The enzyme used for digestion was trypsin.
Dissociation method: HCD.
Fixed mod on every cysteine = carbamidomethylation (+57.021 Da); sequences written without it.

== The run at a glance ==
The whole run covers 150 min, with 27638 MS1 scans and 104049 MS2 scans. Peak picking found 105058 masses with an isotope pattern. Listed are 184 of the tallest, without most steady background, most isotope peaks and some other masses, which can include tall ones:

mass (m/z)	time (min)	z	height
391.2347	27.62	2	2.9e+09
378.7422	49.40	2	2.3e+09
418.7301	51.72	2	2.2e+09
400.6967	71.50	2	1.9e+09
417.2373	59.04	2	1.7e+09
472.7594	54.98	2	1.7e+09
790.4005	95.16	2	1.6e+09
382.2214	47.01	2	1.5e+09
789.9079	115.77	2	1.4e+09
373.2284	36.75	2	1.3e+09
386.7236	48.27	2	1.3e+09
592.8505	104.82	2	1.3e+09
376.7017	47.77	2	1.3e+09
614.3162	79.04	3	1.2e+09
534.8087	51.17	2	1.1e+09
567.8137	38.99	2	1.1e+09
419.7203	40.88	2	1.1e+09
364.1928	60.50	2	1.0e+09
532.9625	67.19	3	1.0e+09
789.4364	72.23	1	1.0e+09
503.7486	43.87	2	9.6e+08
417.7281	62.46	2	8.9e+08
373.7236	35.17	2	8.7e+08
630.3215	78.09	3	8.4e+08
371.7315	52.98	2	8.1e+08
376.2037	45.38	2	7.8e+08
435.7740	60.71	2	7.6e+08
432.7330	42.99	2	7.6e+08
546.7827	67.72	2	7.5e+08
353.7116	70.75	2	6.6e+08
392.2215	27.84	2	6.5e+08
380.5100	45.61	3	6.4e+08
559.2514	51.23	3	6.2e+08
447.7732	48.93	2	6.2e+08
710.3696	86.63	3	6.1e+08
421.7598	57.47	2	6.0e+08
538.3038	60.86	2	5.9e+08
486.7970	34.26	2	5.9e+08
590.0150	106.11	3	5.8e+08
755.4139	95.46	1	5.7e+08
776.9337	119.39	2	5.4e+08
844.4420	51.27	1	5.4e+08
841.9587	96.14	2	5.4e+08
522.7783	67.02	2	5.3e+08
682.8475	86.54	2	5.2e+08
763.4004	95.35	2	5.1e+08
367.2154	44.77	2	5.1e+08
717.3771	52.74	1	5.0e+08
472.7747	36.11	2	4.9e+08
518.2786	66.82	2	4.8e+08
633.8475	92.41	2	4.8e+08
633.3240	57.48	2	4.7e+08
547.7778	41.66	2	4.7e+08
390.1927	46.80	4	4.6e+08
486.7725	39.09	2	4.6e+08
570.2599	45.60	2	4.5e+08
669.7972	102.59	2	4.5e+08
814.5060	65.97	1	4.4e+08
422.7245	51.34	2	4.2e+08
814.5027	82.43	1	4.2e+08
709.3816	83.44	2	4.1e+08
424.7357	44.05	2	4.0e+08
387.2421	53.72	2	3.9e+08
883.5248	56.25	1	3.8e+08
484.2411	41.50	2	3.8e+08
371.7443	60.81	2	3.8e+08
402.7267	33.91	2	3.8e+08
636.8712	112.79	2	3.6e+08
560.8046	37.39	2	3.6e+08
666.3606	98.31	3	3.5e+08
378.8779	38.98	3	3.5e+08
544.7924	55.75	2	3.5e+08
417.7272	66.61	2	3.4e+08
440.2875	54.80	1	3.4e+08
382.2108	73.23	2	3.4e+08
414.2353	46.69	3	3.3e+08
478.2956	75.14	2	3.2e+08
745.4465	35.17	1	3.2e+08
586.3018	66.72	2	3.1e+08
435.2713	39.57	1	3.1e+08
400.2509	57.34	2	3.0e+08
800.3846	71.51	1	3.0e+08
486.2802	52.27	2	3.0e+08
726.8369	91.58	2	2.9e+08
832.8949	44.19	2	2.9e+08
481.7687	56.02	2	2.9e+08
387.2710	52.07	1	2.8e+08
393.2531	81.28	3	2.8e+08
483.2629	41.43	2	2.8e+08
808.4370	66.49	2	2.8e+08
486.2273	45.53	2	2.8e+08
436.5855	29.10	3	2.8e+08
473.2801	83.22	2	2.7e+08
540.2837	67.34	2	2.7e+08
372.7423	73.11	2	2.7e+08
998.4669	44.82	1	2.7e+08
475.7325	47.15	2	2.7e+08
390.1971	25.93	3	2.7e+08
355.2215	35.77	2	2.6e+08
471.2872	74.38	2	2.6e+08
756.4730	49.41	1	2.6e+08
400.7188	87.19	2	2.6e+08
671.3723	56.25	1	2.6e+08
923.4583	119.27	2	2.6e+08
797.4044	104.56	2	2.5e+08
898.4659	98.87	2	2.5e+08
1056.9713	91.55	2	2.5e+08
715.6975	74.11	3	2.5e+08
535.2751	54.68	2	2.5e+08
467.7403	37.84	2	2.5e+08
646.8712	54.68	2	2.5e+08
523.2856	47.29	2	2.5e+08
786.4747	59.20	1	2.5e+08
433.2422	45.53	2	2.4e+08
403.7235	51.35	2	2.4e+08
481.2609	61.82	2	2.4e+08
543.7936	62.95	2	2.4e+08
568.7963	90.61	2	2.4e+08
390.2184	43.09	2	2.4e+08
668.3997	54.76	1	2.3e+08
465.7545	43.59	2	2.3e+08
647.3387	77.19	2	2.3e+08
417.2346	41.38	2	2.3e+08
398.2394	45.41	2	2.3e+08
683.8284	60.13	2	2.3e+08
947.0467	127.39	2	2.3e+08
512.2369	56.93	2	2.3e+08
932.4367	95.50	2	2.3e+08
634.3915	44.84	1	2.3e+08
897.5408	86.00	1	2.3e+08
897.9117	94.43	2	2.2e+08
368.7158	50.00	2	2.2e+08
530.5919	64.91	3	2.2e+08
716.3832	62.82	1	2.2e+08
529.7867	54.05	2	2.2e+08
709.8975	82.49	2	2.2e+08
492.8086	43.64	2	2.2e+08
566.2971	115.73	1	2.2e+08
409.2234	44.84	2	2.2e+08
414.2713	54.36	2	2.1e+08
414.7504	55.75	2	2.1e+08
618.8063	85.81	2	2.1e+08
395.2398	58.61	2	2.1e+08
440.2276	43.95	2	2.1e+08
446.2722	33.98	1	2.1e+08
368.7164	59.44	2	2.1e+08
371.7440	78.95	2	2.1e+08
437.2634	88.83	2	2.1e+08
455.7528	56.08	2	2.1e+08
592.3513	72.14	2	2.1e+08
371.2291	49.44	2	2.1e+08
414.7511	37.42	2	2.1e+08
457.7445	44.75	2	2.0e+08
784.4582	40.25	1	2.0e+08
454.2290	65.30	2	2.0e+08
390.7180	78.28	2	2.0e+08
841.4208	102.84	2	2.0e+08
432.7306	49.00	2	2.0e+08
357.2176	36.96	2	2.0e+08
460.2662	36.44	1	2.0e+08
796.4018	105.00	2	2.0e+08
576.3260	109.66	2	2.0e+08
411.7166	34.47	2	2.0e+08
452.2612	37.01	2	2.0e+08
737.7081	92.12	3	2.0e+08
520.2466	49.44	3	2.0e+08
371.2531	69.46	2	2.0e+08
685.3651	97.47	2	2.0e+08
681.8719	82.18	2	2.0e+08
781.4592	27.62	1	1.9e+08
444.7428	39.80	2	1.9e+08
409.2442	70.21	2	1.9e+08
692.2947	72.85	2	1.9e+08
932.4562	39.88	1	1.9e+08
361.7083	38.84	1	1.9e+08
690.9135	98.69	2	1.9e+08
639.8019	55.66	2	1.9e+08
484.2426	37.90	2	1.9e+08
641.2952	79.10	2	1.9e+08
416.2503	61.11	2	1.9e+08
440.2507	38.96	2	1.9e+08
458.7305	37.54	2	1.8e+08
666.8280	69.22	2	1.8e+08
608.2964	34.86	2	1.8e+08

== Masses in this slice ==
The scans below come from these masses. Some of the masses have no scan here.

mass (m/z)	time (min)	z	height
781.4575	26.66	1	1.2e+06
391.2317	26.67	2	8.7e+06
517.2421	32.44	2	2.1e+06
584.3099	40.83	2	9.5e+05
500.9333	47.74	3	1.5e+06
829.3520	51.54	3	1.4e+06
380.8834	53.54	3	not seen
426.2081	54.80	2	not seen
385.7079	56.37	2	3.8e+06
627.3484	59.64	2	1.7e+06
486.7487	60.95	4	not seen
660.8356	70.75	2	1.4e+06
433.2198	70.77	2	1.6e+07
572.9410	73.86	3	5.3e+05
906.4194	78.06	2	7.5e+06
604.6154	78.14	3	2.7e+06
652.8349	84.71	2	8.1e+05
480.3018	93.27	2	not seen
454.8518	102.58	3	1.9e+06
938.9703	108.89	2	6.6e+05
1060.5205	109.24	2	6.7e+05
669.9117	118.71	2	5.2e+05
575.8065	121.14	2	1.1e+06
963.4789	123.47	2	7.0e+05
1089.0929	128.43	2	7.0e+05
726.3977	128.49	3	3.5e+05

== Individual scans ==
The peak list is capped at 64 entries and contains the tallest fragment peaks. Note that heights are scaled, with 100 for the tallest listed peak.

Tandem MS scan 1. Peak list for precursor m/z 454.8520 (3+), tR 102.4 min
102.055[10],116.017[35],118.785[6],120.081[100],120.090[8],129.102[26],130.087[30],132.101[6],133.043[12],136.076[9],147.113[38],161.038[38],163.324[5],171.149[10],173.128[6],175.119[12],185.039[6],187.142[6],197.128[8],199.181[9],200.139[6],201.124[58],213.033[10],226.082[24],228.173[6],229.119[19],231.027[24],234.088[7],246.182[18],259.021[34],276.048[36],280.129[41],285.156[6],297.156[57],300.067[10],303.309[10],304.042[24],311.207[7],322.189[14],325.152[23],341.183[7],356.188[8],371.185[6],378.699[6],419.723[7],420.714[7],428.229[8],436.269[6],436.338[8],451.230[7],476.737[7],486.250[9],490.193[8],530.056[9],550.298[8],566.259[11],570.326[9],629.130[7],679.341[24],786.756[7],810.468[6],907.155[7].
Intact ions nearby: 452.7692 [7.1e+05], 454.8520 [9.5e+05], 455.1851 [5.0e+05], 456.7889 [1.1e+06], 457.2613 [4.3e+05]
Best hit: no confident match

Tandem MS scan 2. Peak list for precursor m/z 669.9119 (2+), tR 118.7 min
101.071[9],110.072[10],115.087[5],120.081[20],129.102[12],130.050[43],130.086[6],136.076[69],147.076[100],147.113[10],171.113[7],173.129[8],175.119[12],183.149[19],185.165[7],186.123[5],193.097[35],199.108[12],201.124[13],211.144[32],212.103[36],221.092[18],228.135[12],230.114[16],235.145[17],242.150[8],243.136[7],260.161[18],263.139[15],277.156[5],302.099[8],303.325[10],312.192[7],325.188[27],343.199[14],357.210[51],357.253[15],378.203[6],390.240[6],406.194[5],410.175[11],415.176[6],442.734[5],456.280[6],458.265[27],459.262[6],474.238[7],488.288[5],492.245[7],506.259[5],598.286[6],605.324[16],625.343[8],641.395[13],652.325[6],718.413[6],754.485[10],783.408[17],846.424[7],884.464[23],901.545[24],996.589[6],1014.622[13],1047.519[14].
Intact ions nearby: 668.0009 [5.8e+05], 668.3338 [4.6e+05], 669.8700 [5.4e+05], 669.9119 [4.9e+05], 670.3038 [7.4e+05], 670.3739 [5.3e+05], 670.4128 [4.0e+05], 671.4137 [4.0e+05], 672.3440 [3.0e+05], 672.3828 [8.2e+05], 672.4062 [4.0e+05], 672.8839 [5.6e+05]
Best hit: PNIIFLGGGLPLK
How sure: high, 99%
Fragment matches:
212.103 b2
325.188 b3
901.545 y9
120.081 imm. F
357.253 y3
1014.622 y10
641.395 y7
129.102 y1-H2O
754.485 y8
147.113 y1
130.086 y1-NH3

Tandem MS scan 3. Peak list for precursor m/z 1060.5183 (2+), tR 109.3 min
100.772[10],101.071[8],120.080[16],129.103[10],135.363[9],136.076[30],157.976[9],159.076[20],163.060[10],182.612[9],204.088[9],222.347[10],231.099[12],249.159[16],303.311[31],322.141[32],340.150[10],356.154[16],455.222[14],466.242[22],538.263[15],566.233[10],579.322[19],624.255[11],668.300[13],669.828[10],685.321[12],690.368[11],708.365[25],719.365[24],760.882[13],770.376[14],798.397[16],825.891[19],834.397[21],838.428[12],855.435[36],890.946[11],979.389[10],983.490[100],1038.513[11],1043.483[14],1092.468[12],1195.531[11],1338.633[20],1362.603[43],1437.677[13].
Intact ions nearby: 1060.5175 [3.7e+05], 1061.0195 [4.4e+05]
Best hit: SGAHLLEFQPSGNVTELYGT
How sure: fairly high, 90%
Fragment matches:
983.490 b9
855.435 b8
322.141 y3-H2O
136.076 imm. Y
708.365 b7
719.365 b14^2
466.242 b5
834.397 b16^2
1338.633 b13
159.076 y2-H2O
579.322 b6
825.891 b16-NH3^2
356.154 int(PSGN)
120.080 imm. F
455.222 int(PSGNV)
760.882 b15-H2O^2
231.099 int(TE)
890.946 b17^2
690.368 b7-H2O
669.828 b13^2
340.150 y3
101.071 imm. Q

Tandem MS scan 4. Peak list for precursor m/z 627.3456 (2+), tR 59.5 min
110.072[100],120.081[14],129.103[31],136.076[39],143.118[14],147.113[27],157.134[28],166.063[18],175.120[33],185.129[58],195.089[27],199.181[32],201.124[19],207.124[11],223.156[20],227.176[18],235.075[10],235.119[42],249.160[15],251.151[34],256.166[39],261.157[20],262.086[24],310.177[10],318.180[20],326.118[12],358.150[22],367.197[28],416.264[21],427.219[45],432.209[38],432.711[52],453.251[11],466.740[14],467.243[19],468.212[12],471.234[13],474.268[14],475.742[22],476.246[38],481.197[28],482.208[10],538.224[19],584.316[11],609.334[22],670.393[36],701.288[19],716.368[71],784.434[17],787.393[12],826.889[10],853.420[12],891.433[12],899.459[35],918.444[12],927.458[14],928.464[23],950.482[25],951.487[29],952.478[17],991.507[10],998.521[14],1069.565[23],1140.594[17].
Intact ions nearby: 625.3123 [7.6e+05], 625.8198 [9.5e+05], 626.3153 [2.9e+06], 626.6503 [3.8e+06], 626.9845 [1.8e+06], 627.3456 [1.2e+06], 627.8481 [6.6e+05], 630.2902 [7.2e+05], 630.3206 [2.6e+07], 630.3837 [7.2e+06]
Best hit: IAAVDNPVNVNK
How sure: high, 99%
Fragment matches:
185.129 b2
256.166 b3
670.393 y6
899.459 y8
129.103 y1-H2O
157.134 a2
147.113 y1
1069.565 y10
261.157 y2
1140.594 y11
784.434 y7
998.521 y9
474.268 y4

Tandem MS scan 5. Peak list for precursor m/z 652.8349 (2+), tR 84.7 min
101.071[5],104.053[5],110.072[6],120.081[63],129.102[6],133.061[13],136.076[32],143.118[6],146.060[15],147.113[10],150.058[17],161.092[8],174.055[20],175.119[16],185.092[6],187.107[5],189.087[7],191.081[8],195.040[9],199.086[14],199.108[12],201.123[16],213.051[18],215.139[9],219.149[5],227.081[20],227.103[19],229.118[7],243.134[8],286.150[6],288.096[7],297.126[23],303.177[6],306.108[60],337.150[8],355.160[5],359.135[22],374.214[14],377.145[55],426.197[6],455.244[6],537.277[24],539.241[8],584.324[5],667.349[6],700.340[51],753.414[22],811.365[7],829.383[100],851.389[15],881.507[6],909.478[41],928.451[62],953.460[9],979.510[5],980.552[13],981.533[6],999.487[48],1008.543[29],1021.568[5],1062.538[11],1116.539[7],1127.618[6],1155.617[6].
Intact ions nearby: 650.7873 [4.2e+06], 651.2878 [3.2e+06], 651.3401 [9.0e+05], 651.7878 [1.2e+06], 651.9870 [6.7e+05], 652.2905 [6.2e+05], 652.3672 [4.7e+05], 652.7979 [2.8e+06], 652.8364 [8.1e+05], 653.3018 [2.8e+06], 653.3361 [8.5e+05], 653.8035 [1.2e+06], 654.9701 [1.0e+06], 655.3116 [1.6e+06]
Best hit: IEGQRPVEVFM
How sure: high, 98%
Fragment matches:
120.081 imm. F
909.478 b8
1008.543 b9
297.126 y2
150.058 y1
980.552 a9
1062.538 y9
215.139 a2
243.134 b2
1155.617 b10
1127.618 a10
455.244 b8^2
101.071 imm. Q
584.324 b5
104.053 imm. M

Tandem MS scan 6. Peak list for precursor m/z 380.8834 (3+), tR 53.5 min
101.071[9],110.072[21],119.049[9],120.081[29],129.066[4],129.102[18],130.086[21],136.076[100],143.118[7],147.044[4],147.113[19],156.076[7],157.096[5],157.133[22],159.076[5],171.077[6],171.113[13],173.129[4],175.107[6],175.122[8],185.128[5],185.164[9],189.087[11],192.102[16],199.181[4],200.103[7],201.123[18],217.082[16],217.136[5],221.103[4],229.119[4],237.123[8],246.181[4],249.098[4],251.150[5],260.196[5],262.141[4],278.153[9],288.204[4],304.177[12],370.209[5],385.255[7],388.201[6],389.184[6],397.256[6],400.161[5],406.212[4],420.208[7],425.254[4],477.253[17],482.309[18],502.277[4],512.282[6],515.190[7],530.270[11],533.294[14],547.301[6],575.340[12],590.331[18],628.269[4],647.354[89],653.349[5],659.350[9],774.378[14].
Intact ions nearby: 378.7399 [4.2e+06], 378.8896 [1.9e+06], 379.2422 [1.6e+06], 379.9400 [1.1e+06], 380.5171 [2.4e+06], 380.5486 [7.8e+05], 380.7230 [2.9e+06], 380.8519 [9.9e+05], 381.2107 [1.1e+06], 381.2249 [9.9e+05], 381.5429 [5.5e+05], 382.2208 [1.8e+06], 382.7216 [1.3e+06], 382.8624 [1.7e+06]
Best hit: RFPEQPPLR via the M+1 peak
How sure: fairly high, 90%
Fragment matches:
120.081 imm. F
482.309 y4
304.177 b2
530.270 b4
101.071 imm. Q
385.255 y3
370.209 y6^2
502.277 a4
288.204 y2

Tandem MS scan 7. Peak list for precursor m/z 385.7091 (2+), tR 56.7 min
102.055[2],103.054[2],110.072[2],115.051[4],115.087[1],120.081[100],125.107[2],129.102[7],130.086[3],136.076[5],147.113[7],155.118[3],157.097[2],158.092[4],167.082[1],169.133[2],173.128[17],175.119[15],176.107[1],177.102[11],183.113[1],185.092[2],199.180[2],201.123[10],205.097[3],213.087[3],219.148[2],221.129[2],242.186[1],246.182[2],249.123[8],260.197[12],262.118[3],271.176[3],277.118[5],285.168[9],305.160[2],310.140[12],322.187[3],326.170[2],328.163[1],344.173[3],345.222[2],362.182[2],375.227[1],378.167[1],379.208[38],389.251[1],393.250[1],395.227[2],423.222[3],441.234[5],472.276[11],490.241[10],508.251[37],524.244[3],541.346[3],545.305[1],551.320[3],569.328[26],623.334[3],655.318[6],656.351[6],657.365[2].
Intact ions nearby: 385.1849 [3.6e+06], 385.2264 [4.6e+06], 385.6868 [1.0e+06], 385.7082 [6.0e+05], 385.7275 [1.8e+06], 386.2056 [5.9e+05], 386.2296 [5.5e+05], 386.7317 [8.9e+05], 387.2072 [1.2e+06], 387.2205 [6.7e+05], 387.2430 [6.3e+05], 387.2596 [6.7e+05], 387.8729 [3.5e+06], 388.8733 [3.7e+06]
Best hit: unknown

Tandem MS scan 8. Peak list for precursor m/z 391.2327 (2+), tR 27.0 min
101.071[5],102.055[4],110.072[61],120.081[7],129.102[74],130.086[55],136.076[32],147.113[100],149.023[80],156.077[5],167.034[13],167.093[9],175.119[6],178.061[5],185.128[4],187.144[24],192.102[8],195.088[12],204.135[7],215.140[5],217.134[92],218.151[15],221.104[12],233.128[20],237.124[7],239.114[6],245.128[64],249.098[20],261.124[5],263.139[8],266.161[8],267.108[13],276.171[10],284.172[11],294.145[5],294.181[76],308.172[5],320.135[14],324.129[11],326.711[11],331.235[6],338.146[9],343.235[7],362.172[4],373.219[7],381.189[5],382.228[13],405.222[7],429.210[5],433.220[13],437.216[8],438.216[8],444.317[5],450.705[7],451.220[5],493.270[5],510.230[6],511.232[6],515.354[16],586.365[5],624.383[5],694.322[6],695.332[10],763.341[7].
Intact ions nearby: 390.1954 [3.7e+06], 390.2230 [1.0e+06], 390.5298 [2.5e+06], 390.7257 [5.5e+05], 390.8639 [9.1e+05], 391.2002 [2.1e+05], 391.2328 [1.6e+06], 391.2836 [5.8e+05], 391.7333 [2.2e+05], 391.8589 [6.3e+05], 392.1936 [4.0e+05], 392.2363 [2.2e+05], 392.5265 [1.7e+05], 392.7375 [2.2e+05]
Best hit: EHALLAK
How sure: high, 99%
Fragment matches:
147.113 y1
129.102 y1-H2O
110.072 imm. H
130.086 y1-NH3
249.098 b2-H2O
515.354 y5
218.151 y2
320.135 b3-H2O
382.228 prec-H2O^2
433.220 b4-H2O
267.108 b2
326.711 y6^2
338.146 b3
239.114 a2
331.235 y3
444.317 y4
102.055 a1

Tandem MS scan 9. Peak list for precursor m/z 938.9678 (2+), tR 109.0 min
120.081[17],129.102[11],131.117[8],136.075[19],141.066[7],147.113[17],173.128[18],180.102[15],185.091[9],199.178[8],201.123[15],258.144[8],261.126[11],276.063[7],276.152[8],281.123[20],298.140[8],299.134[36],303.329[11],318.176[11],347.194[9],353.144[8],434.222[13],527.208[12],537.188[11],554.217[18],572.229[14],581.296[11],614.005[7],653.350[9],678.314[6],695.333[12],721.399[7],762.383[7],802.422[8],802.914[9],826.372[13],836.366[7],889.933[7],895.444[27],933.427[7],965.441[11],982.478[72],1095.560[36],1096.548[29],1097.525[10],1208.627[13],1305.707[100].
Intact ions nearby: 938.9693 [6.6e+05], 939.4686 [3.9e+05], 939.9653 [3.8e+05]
Best hit: ASDPSNPLLSSLNFSAEK
How sure: high, 99%
Fragment matches:
1305.707 y12
982.478 b10
1095.560 y10
299.134 int(PSN)
895.444 b9
281.123 int(PSN-H2O)
554.217 b6-H2O
173.128 int(LS-CO)
120.081 imm. F
147.113 y1
201.123 int(LS)
572.229 b6
434.222 y4
695.333 y6
129.102 y1-H2O
965.441 b10-NH3
581.296 y5
185.091 int(PS)
347.194 y3
653.350 y12^2
353.144 b4-H2O
802.422 y15^2
258.144 y2-H2O
276.152 y2
141.066 b2-H2O
678.314 y6-NH3

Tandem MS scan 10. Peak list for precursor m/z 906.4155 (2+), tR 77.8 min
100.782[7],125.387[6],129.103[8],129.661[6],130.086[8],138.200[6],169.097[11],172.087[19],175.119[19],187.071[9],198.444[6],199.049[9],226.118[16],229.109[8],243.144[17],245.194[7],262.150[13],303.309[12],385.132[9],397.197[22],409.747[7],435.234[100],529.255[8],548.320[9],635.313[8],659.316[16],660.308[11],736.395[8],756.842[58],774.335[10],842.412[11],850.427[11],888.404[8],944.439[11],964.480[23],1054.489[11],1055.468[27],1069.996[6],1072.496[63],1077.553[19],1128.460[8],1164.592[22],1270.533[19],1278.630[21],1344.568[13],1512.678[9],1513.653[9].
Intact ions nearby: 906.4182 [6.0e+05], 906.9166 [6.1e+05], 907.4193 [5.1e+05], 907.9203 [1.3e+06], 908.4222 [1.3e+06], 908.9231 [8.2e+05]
Best hit: EGESMNSLNNTSIPYR
How sure: high, 99%
Fragment matches:
435.234 y3
964.480 y8
1164.592 y10
1278.630 y11
175.119 y1
1077.553 y9
850.427 y7
548.320 y4
187.071 b2
385.132 b4-H2O
736.395 y6

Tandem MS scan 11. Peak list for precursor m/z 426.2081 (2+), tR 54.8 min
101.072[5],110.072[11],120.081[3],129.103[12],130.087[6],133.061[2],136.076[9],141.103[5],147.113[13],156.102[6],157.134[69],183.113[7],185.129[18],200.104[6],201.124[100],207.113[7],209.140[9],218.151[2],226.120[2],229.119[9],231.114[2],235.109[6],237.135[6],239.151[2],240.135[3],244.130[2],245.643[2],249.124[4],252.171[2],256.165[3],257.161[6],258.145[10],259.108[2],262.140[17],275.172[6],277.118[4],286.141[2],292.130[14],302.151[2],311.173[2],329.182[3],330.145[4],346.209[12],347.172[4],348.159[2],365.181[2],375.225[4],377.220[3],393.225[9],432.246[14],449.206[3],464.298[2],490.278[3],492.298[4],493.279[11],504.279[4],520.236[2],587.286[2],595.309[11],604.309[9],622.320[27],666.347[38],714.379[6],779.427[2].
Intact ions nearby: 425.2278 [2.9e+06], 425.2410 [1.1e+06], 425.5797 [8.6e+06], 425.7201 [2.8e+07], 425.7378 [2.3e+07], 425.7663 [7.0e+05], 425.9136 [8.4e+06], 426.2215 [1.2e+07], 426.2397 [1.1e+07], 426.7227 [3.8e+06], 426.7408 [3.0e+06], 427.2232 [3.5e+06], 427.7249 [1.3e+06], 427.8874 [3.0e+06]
Best hit: not identified

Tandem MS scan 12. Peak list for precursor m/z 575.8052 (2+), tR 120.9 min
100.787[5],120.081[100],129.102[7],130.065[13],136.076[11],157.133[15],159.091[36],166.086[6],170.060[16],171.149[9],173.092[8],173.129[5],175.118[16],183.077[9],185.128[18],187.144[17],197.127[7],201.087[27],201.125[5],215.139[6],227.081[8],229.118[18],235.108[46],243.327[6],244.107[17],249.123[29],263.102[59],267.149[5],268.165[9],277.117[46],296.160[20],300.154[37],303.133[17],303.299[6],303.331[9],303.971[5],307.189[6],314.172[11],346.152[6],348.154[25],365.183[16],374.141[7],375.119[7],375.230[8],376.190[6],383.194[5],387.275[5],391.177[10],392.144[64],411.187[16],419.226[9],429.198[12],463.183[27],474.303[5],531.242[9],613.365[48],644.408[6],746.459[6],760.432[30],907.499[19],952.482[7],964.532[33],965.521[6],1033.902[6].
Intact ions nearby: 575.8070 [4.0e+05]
Best hit: WGFFPELVR
How sure: high, 99%
Fragment matches:
120.081 imm. F
613.365 y5
159.091 imm. W
964.532 y8
760.432 y6
907.499 y7
244.107 b2
175.118 y1
391.177 b3
307.189 y5^2
387.275 y3

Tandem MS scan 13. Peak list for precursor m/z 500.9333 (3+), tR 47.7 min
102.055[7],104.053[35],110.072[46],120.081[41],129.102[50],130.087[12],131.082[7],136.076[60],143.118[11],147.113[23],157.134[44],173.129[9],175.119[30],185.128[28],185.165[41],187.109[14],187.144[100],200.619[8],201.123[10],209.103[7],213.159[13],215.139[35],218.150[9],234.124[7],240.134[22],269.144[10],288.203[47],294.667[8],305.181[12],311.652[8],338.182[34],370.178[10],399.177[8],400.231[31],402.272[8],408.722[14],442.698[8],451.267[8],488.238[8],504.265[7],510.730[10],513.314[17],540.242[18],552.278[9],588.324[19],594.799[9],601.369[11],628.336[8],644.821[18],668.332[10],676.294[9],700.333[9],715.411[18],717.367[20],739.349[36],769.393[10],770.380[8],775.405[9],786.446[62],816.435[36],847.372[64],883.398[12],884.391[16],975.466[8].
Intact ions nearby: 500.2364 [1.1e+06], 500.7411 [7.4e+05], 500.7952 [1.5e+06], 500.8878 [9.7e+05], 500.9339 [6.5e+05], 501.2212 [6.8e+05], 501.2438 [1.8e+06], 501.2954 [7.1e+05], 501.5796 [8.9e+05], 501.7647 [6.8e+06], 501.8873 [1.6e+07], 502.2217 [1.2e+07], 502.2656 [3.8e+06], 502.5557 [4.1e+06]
Best hit: LVAIEKPECTGQR
How sure: low, 55%
Runners-up: anything else (low, 45%)
Fragment matches:
847.372 y7
185.165 a2
175.119 y1
644.821 y11^2
213.159 b2
488.238 y8^2
975.466 y8
102.055 imm. E

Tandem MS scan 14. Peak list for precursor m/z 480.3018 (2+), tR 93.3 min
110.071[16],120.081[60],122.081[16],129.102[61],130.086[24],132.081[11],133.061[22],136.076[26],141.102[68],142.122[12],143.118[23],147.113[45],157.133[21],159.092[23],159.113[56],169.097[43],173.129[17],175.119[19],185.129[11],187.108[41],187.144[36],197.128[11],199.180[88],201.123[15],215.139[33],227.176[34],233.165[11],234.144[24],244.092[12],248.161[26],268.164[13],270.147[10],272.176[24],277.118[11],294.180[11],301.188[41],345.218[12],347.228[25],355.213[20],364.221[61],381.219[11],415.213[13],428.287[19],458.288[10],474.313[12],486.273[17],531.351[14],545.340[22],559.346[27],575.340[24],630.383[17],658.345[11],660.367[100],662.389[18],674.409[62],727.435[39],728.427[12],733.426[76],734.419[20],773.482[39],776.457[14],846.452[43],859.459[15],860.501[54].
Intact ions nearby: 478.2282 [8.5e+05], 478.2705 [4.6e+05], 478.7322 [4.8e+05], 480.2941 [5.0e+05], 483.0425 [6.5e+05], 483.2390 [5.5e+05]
Best hit: ILAMGLLTK
How sure: high, 99%
Fragment matches:
199.180 a2
733.426 y7
129.102 y1-H2O
147.113 y1
227.176 b2
248.161 y2
130.086 y1-NH3
662.389 y6
486.273 b5
531.351 y5

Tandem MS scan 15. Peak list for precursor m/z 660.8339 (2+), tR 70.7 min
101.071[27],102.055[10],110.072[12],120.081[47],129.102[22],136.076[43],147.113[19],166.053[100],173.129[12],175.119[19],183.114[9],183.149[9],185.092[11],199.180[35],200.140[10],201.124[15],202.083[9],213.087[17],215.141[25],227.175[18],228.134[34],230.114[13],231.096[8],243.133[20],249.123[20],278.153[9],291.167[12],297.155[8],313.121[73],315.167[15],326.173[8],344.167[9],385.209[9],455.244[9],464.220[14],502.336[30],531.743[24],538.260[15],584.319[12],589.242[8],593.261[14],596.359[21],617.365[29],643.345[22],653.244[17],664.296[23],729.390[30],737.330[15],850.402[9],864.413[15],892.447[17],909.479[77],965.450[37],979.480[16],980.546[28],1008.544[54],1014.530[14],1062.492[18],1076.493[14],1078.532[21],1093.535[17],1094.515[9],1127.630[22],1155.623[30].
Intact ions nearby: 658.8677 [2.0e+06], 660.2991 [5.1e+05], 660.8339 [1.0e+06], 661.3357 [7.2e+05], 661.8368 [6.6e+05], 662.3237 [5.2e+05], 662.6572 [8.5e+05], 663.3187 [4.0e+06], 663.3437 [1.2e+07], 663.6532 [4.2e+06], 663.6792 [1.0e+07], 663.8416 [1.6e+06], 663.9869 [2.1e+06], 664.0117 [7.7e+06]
Compared with scan 5, this peptide measures about 16.00 Da heavier. Recurring here: that scan's b2, b5, b8, b8^2, b9 and b10. Moved by the same mass: scan 5's y1 to 166.053, y2 to 313.121, y9 to 1078.532.
Best hit: IEGQRPVEVFM(+15.99)
How sure: high, 99%
Fragment matches:
166.053 y1
909.479 b8
313.121 y2
1008.544 b9
120.081 imm. F
1155.623 b10
980.546 a9
101.071 imm. Q
215.141 a2
1078.532 y9
249.123 y2-CH4SO
243.133 b2
892.447 b8-NH3
1014.530 y9-CH4SO
584.319 b5
102.055 imm. E
455.244 b8^2
326.173 int(PVE)

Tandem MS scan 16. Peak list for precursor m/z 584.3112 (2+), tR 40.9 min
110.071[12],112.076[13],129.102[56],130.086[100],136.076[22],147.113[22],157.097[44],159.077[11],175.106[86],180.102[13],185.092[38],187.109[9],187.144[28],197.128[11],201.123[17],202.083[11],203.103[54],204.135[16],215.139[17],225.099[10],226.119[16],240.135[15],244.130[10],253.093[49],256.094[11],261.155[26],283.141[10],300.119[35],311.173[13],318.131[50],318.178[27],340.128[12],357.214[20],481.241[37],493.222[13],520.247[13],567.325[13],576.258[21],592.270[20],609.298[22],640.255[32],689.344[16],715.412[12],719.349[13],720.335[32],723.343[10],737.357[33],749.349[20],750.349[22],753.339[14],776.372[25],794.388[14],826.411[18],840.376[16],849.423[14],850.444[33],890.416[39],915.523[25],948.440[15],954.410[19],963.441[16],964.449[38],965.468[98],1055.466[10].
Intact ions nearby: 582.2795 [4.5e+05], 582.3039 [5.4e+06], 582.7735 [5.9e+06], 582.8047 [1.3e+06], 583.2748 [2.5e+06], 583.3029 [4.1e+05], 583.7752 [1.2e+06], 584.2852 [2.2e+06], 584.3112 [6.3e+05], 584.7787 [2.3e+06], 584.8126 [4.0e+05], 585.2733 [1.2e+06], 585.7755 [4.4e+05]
Best hit: DHSIAQAAINK
How sure: high, 98%
Fragment matches:
130.086 y1-NH3
129.102 y1-H2O
253.093 b2
261.155 y2
776.372 b8-H2O
915.523 y9
147.113 y1
357.214 y3-NH3
794.388 b8
715.412 y7
110.071 imm. H
340.128 b3
225.099 a2
723.343 b7
244.130 y2-NH3

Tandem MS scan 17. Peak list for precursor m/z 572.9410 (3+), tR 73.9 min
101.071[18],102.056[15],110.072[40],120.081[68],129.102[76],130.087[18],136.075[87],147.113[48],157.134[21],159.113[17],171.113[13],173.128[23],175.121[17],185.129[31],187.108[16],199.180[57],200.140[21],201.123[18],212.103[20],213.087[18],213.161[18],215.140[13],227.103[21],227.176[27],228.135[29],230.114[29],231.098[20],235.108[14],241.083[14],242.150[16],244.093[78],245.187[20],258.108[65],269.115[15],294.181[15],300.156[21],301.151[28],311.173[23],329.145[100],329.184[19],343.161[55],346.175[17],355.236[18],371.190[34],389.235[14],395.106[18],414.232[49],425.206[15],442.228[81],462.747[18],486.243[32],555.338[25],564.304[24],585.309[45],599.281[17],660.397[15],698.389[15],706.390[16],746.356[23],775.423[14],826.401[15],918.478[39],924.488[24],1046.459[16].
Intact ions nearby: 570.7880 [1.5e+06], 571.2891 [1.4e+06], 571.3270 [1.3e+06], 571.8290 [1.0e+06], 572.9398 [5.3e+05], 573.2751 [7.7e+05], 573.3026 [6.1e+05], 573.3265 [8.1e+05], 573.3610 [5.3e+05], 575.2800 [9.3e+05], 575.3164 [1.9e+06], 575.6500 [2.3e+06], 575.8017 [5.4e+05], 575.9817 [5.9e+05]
Best hit: CSM(+15.99)LGLDPEIVSHSR
How sure: medium, 75%
Runners-up: anything else (very low, 25%)
Fragment matches:
585.309 y5
110.072 imm. H
486.243 y4
924.488 y8
462.747 y8^2
395.106 b3
175.121 y1
102.056 imm. E
698.389 y6
235.108 y4-NH3^2

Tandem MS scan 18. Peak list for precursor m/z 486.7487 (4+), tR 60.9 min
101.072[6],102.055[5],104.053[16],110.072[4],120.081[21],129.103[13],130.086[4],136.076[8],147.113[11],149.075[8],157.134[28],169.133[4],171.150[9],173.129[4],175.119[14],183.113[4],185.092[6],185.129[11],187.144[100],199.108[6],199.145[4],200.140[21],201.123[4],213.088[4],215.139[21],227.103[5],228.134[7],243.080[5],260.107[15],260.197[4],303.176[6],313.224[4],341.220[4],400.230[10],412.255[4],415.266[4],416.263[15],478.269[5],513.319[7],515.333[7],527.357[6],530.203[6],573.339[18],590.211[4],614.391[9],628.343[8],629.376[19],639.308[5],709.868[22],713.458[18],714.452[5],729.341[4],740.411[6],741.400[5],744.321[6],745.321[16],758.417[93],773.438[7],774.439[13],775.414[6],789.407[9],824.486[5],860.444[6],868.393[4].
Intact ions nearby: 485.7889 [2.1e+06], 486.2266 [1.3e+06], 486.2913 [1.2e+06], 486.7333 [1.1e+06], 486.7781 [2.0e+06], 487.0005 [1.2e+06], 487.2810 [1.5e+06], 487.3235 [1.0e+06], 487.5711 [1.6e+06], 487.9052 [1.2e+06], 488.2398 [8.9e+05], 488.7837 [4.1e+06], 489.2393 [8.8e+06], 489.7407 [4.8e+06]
Best hit: AIDPEPFDDDKKPSTLR
How sure: medium, 70%
Runners-up: anything else (very low, 30%)
Fragment matches:
157.134 a2
709.868 y12^2
120.081 imm. F
573.339 y5
175.119 y1
185.129 b2
102.055 imm. E
415.266 y7^2

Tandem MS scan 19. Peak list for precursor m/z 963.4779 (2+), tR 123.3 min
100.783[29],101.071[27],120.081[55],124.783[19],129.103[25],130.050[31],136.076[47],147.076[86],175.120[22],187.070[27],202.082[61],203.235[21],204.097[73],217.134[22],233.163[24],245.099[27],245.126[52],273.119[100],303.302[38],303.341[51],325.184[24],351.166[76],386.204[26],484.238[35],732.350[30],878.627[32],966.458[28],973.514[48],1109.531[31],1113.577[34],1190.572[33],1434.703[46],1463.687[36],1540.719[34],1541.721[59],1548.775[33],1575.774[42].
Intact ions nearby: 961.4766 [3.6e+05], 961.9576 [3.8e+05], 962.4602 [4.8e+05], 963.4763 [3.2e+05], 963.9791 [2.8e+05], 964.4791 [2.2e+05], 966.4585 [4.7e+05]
Best hit: NSAIGNLFRPDNYIFGQ
How sure: high, 99%
Fragment matches:
273.119 b3
147.076 y1
351.166 y3
204.097 y2
202.082 b2
120.081 imm. F
245.126 a3
973.514 b9
136.076 imm. Y
1575.774 b14
130.050 y1-NH3
1109.531 y9
101.071 imm. Q
187.070 y2-NH3
386.204 b4

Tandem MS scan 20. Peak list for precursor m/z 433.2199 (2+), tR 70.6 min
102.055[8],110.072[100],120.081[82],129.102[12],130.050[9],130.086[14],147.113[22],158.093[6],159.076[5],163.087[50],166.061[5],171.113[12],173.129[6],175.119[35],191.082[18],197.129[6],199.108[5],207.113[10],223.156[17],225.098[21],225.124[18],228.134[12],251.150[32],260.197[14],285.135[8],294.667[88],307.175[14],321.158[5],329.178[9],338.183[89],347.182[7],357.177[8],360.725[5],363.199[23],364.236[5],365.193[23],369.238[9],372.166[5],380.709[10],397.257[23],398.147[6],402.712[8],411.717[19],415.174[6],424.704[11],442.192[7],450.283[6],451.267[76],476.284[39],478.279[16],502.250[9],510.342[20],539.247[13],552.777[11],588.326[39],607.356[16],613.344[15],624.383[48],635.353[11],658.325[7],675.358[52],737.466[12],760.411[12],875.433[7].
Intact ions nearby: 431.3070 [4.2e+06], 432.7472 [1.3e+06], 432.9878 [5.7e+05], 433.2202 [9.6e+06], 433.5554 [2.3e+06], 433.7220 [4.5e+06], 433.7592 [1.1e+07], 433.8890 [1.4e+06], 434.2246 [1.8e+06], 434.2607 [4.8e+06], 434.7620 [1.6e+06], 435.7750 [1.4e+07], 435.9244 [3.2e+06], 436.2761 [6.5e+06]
Best hit: none found

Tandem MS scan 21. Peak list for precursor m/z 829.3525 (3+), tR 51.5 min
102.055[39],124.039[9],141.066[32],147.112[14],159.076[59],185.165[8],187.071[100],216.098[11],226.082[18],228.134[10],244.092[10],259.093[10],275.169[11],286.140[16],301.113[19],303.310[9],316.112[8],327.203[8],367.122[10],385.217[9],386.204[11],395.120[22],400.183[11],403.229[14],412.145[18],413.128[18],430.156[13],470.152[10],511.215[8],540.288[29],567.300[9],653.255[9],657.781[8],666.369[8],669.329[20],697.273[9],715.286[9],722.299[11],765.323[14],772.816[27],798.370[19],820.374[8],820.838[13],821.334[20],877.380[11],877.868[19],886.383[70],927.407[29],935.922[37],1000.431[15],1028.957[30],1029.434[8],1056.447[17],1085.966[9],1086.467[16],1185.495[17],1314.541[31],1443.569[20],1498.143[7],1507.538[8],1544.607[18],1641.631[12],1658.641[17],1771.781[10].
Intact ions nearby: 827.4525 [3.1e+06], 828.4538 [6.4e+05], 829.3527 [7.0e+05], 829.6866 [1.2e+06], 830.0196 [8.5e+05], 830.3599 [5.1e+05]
Best hit: GEENGEVINTEEEEEEEHQQK
How sure: high, 99%
Fragment matches:
187.071 b2
886.383 y14^2
159.076 a2
102.055 imm. E
935.922 y15^2
1314.541 y10
1028.957 y17^2
927.407 y7
540.288 y4
772.816 y12^2
821.334 y13-NH3^2
669.329 y5
1443.569 y11
798.370 y6
301.113 int(ENG)
877.868 y14-NH3^2
413.128 b4-NH3
1544.607 y12
226.082 int(EN-H2O)
412.145 b4-H2O
1056.447 y8
1185.495 y9
1086.467 y18^2 13C
286.140 int(GEV)
1000.431 y16^2
403.229 y3
147.112 y1
430.156 b4
820.838 y13-H2O^2
1641.631 y13-NH3
400.183 int(NGEV)
877.380 y14-H2O^2
722.299 y11^2
216.098 int(NT)
386.204 y3-NH3
275.169 y2
1771.781 y14
259.093 int(EE)
244.092 int(EN)
228.134 int(IN)
470.152 b5-NH3
697.273 b7-H2O
385.217 y3-H2O
715.286 b7
1085.966 y18^2
657.781 y10^2
327.203 int(VIN)
316.112 b3

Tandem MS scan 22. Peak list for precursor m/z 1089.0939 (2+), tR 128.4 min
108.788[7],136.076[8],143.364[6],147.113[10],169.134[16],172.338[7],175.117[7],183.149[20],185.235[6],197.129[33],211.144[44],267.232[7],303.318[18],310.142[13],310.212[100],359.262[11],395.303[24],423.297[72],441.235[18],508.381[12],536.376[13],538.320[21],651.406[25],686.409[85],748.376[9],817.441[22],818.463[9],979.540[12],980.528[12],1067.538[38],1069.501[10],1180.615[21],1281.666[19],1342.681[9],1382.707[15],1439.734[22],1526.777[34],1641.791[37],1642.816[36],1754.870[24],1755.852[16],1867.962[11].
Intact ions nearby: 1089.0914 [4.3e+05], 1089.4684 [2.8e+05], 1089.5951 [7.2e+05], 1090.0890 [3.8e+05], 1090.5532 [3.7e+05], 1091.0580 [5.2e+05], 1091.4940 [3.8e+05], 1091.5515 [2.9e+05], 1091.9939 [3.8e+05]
Best hit: IPVLLDSGTTISYMPTELVK
How sure: high, 99%
Fragment matches:
310.212 b3
686.409 y6
423.297 b4
211.144 b2
1067.538 y9
1641.791 y15
1526.777 y14
197.129 int(PV)
651.406 b6
1754.870 y16
817.441 y7
1439.734 y13
1180.615 y10
538.320 int(PVLLD)
183.149 a2
1281.666 y11
441.235 int(PTEL)
169.134 int(PV-CO)
1382.707 y12
536.376 b5
508.381 a5
979.540 b10-H2O
980.528 y8
1867.962 y17
359.262 y3
147.113 y1
136.076 imm. Y

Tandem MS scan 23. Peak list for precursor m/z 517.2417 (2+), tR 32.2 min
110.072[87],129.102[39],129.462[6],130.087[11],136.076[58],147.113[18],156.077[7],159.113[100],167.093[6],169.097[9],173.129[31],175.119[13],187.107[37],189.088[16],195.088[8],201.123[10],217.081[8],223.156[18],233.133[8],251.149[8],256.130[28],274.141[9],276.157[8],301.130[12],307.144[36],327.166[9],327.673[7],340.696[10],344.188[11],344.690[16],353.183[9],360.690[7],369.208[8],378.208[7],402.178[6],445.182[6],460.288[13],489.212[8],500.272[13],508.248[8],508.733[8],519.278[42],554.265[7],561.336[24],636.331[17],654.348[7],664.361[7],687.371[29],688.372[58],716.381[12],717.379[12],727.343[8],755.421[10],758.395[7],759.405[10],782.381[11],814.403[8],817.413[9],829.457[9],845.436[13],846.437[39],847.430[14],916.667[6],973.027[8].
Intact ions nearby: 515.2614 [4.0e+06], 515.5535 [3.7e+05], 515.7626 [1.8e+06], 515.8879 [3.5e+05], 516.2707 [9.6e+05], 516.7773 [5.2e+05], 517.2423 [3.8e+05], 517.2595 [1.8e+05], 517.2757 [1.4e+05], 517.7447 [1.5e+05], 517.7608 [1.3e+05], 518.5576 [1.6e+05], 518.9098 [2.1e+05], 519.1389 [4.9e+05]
Best hit: DTYHPICK
How sure: low, 40%
Runners-up: anything else (low, 60%)
Fragment matches:
110.072 imm. H
136.076 imm. Y
129.102 y1-H2O
307.144 y2
147.113 y1
189.088 a2
130.087 y1-NH3
817.413 y6
727.343 b6
217.081 b2
508.733 prec-NH3^2
654.348 y5
327.673 y5^2
402.178 int(TYH)

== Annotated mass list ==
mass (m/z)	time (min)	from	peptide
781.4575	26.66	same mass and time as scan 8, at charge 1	EHALLAK
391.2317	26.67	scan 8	EHALLAK
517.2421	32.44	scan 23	DTYHPICK (only a guess)
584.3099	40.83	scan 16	DHSIAQAAINK
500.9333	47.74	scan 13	LVAIEKPECTGQR (uncertain)
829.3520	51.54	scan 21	GEENGEVINTEEEEEEEHQQK
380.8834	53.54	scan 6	RFPEQPPLR via the M+1 peak
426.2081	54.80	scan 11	unknown
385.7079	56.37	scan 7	unknown
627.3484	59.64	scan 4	IAAVDNPVNVNK
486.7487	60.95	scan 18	AIDPEPFDDDKKPSTLR (uncertain)
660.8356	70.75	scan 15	IEGQRPVEVFM(+15.99)
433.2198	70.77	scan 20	unknown
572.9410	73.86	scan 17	CSM(+15.99)LGLDPEIVSHSR (uncertain)
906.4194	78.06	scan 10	EGESMNSLNNTSIPYR
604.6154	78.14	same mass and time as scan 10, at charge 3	EGESMNSLNNTSIPYR
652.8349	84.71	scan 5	IEGQRPVEVFM
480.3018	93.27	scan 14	ILAMGLLTK
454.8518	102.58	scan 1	unknown
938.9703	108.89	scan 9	ASDPSNPLLSSLNFSAEK
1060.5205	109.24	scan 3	SGAHLLEFQPSGNVTELYGT
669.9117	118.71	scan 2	PNIIFLGGGLPLK
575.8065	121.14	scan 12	WGFFPELVR
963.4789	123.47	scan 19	NSAIGNLFRPDNYIFGQ
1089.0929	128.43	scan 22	IPVLLDSGTTISYMPTELVK
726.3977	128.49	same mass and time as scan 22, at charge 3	IPVLLDSGTTISYMPTELVK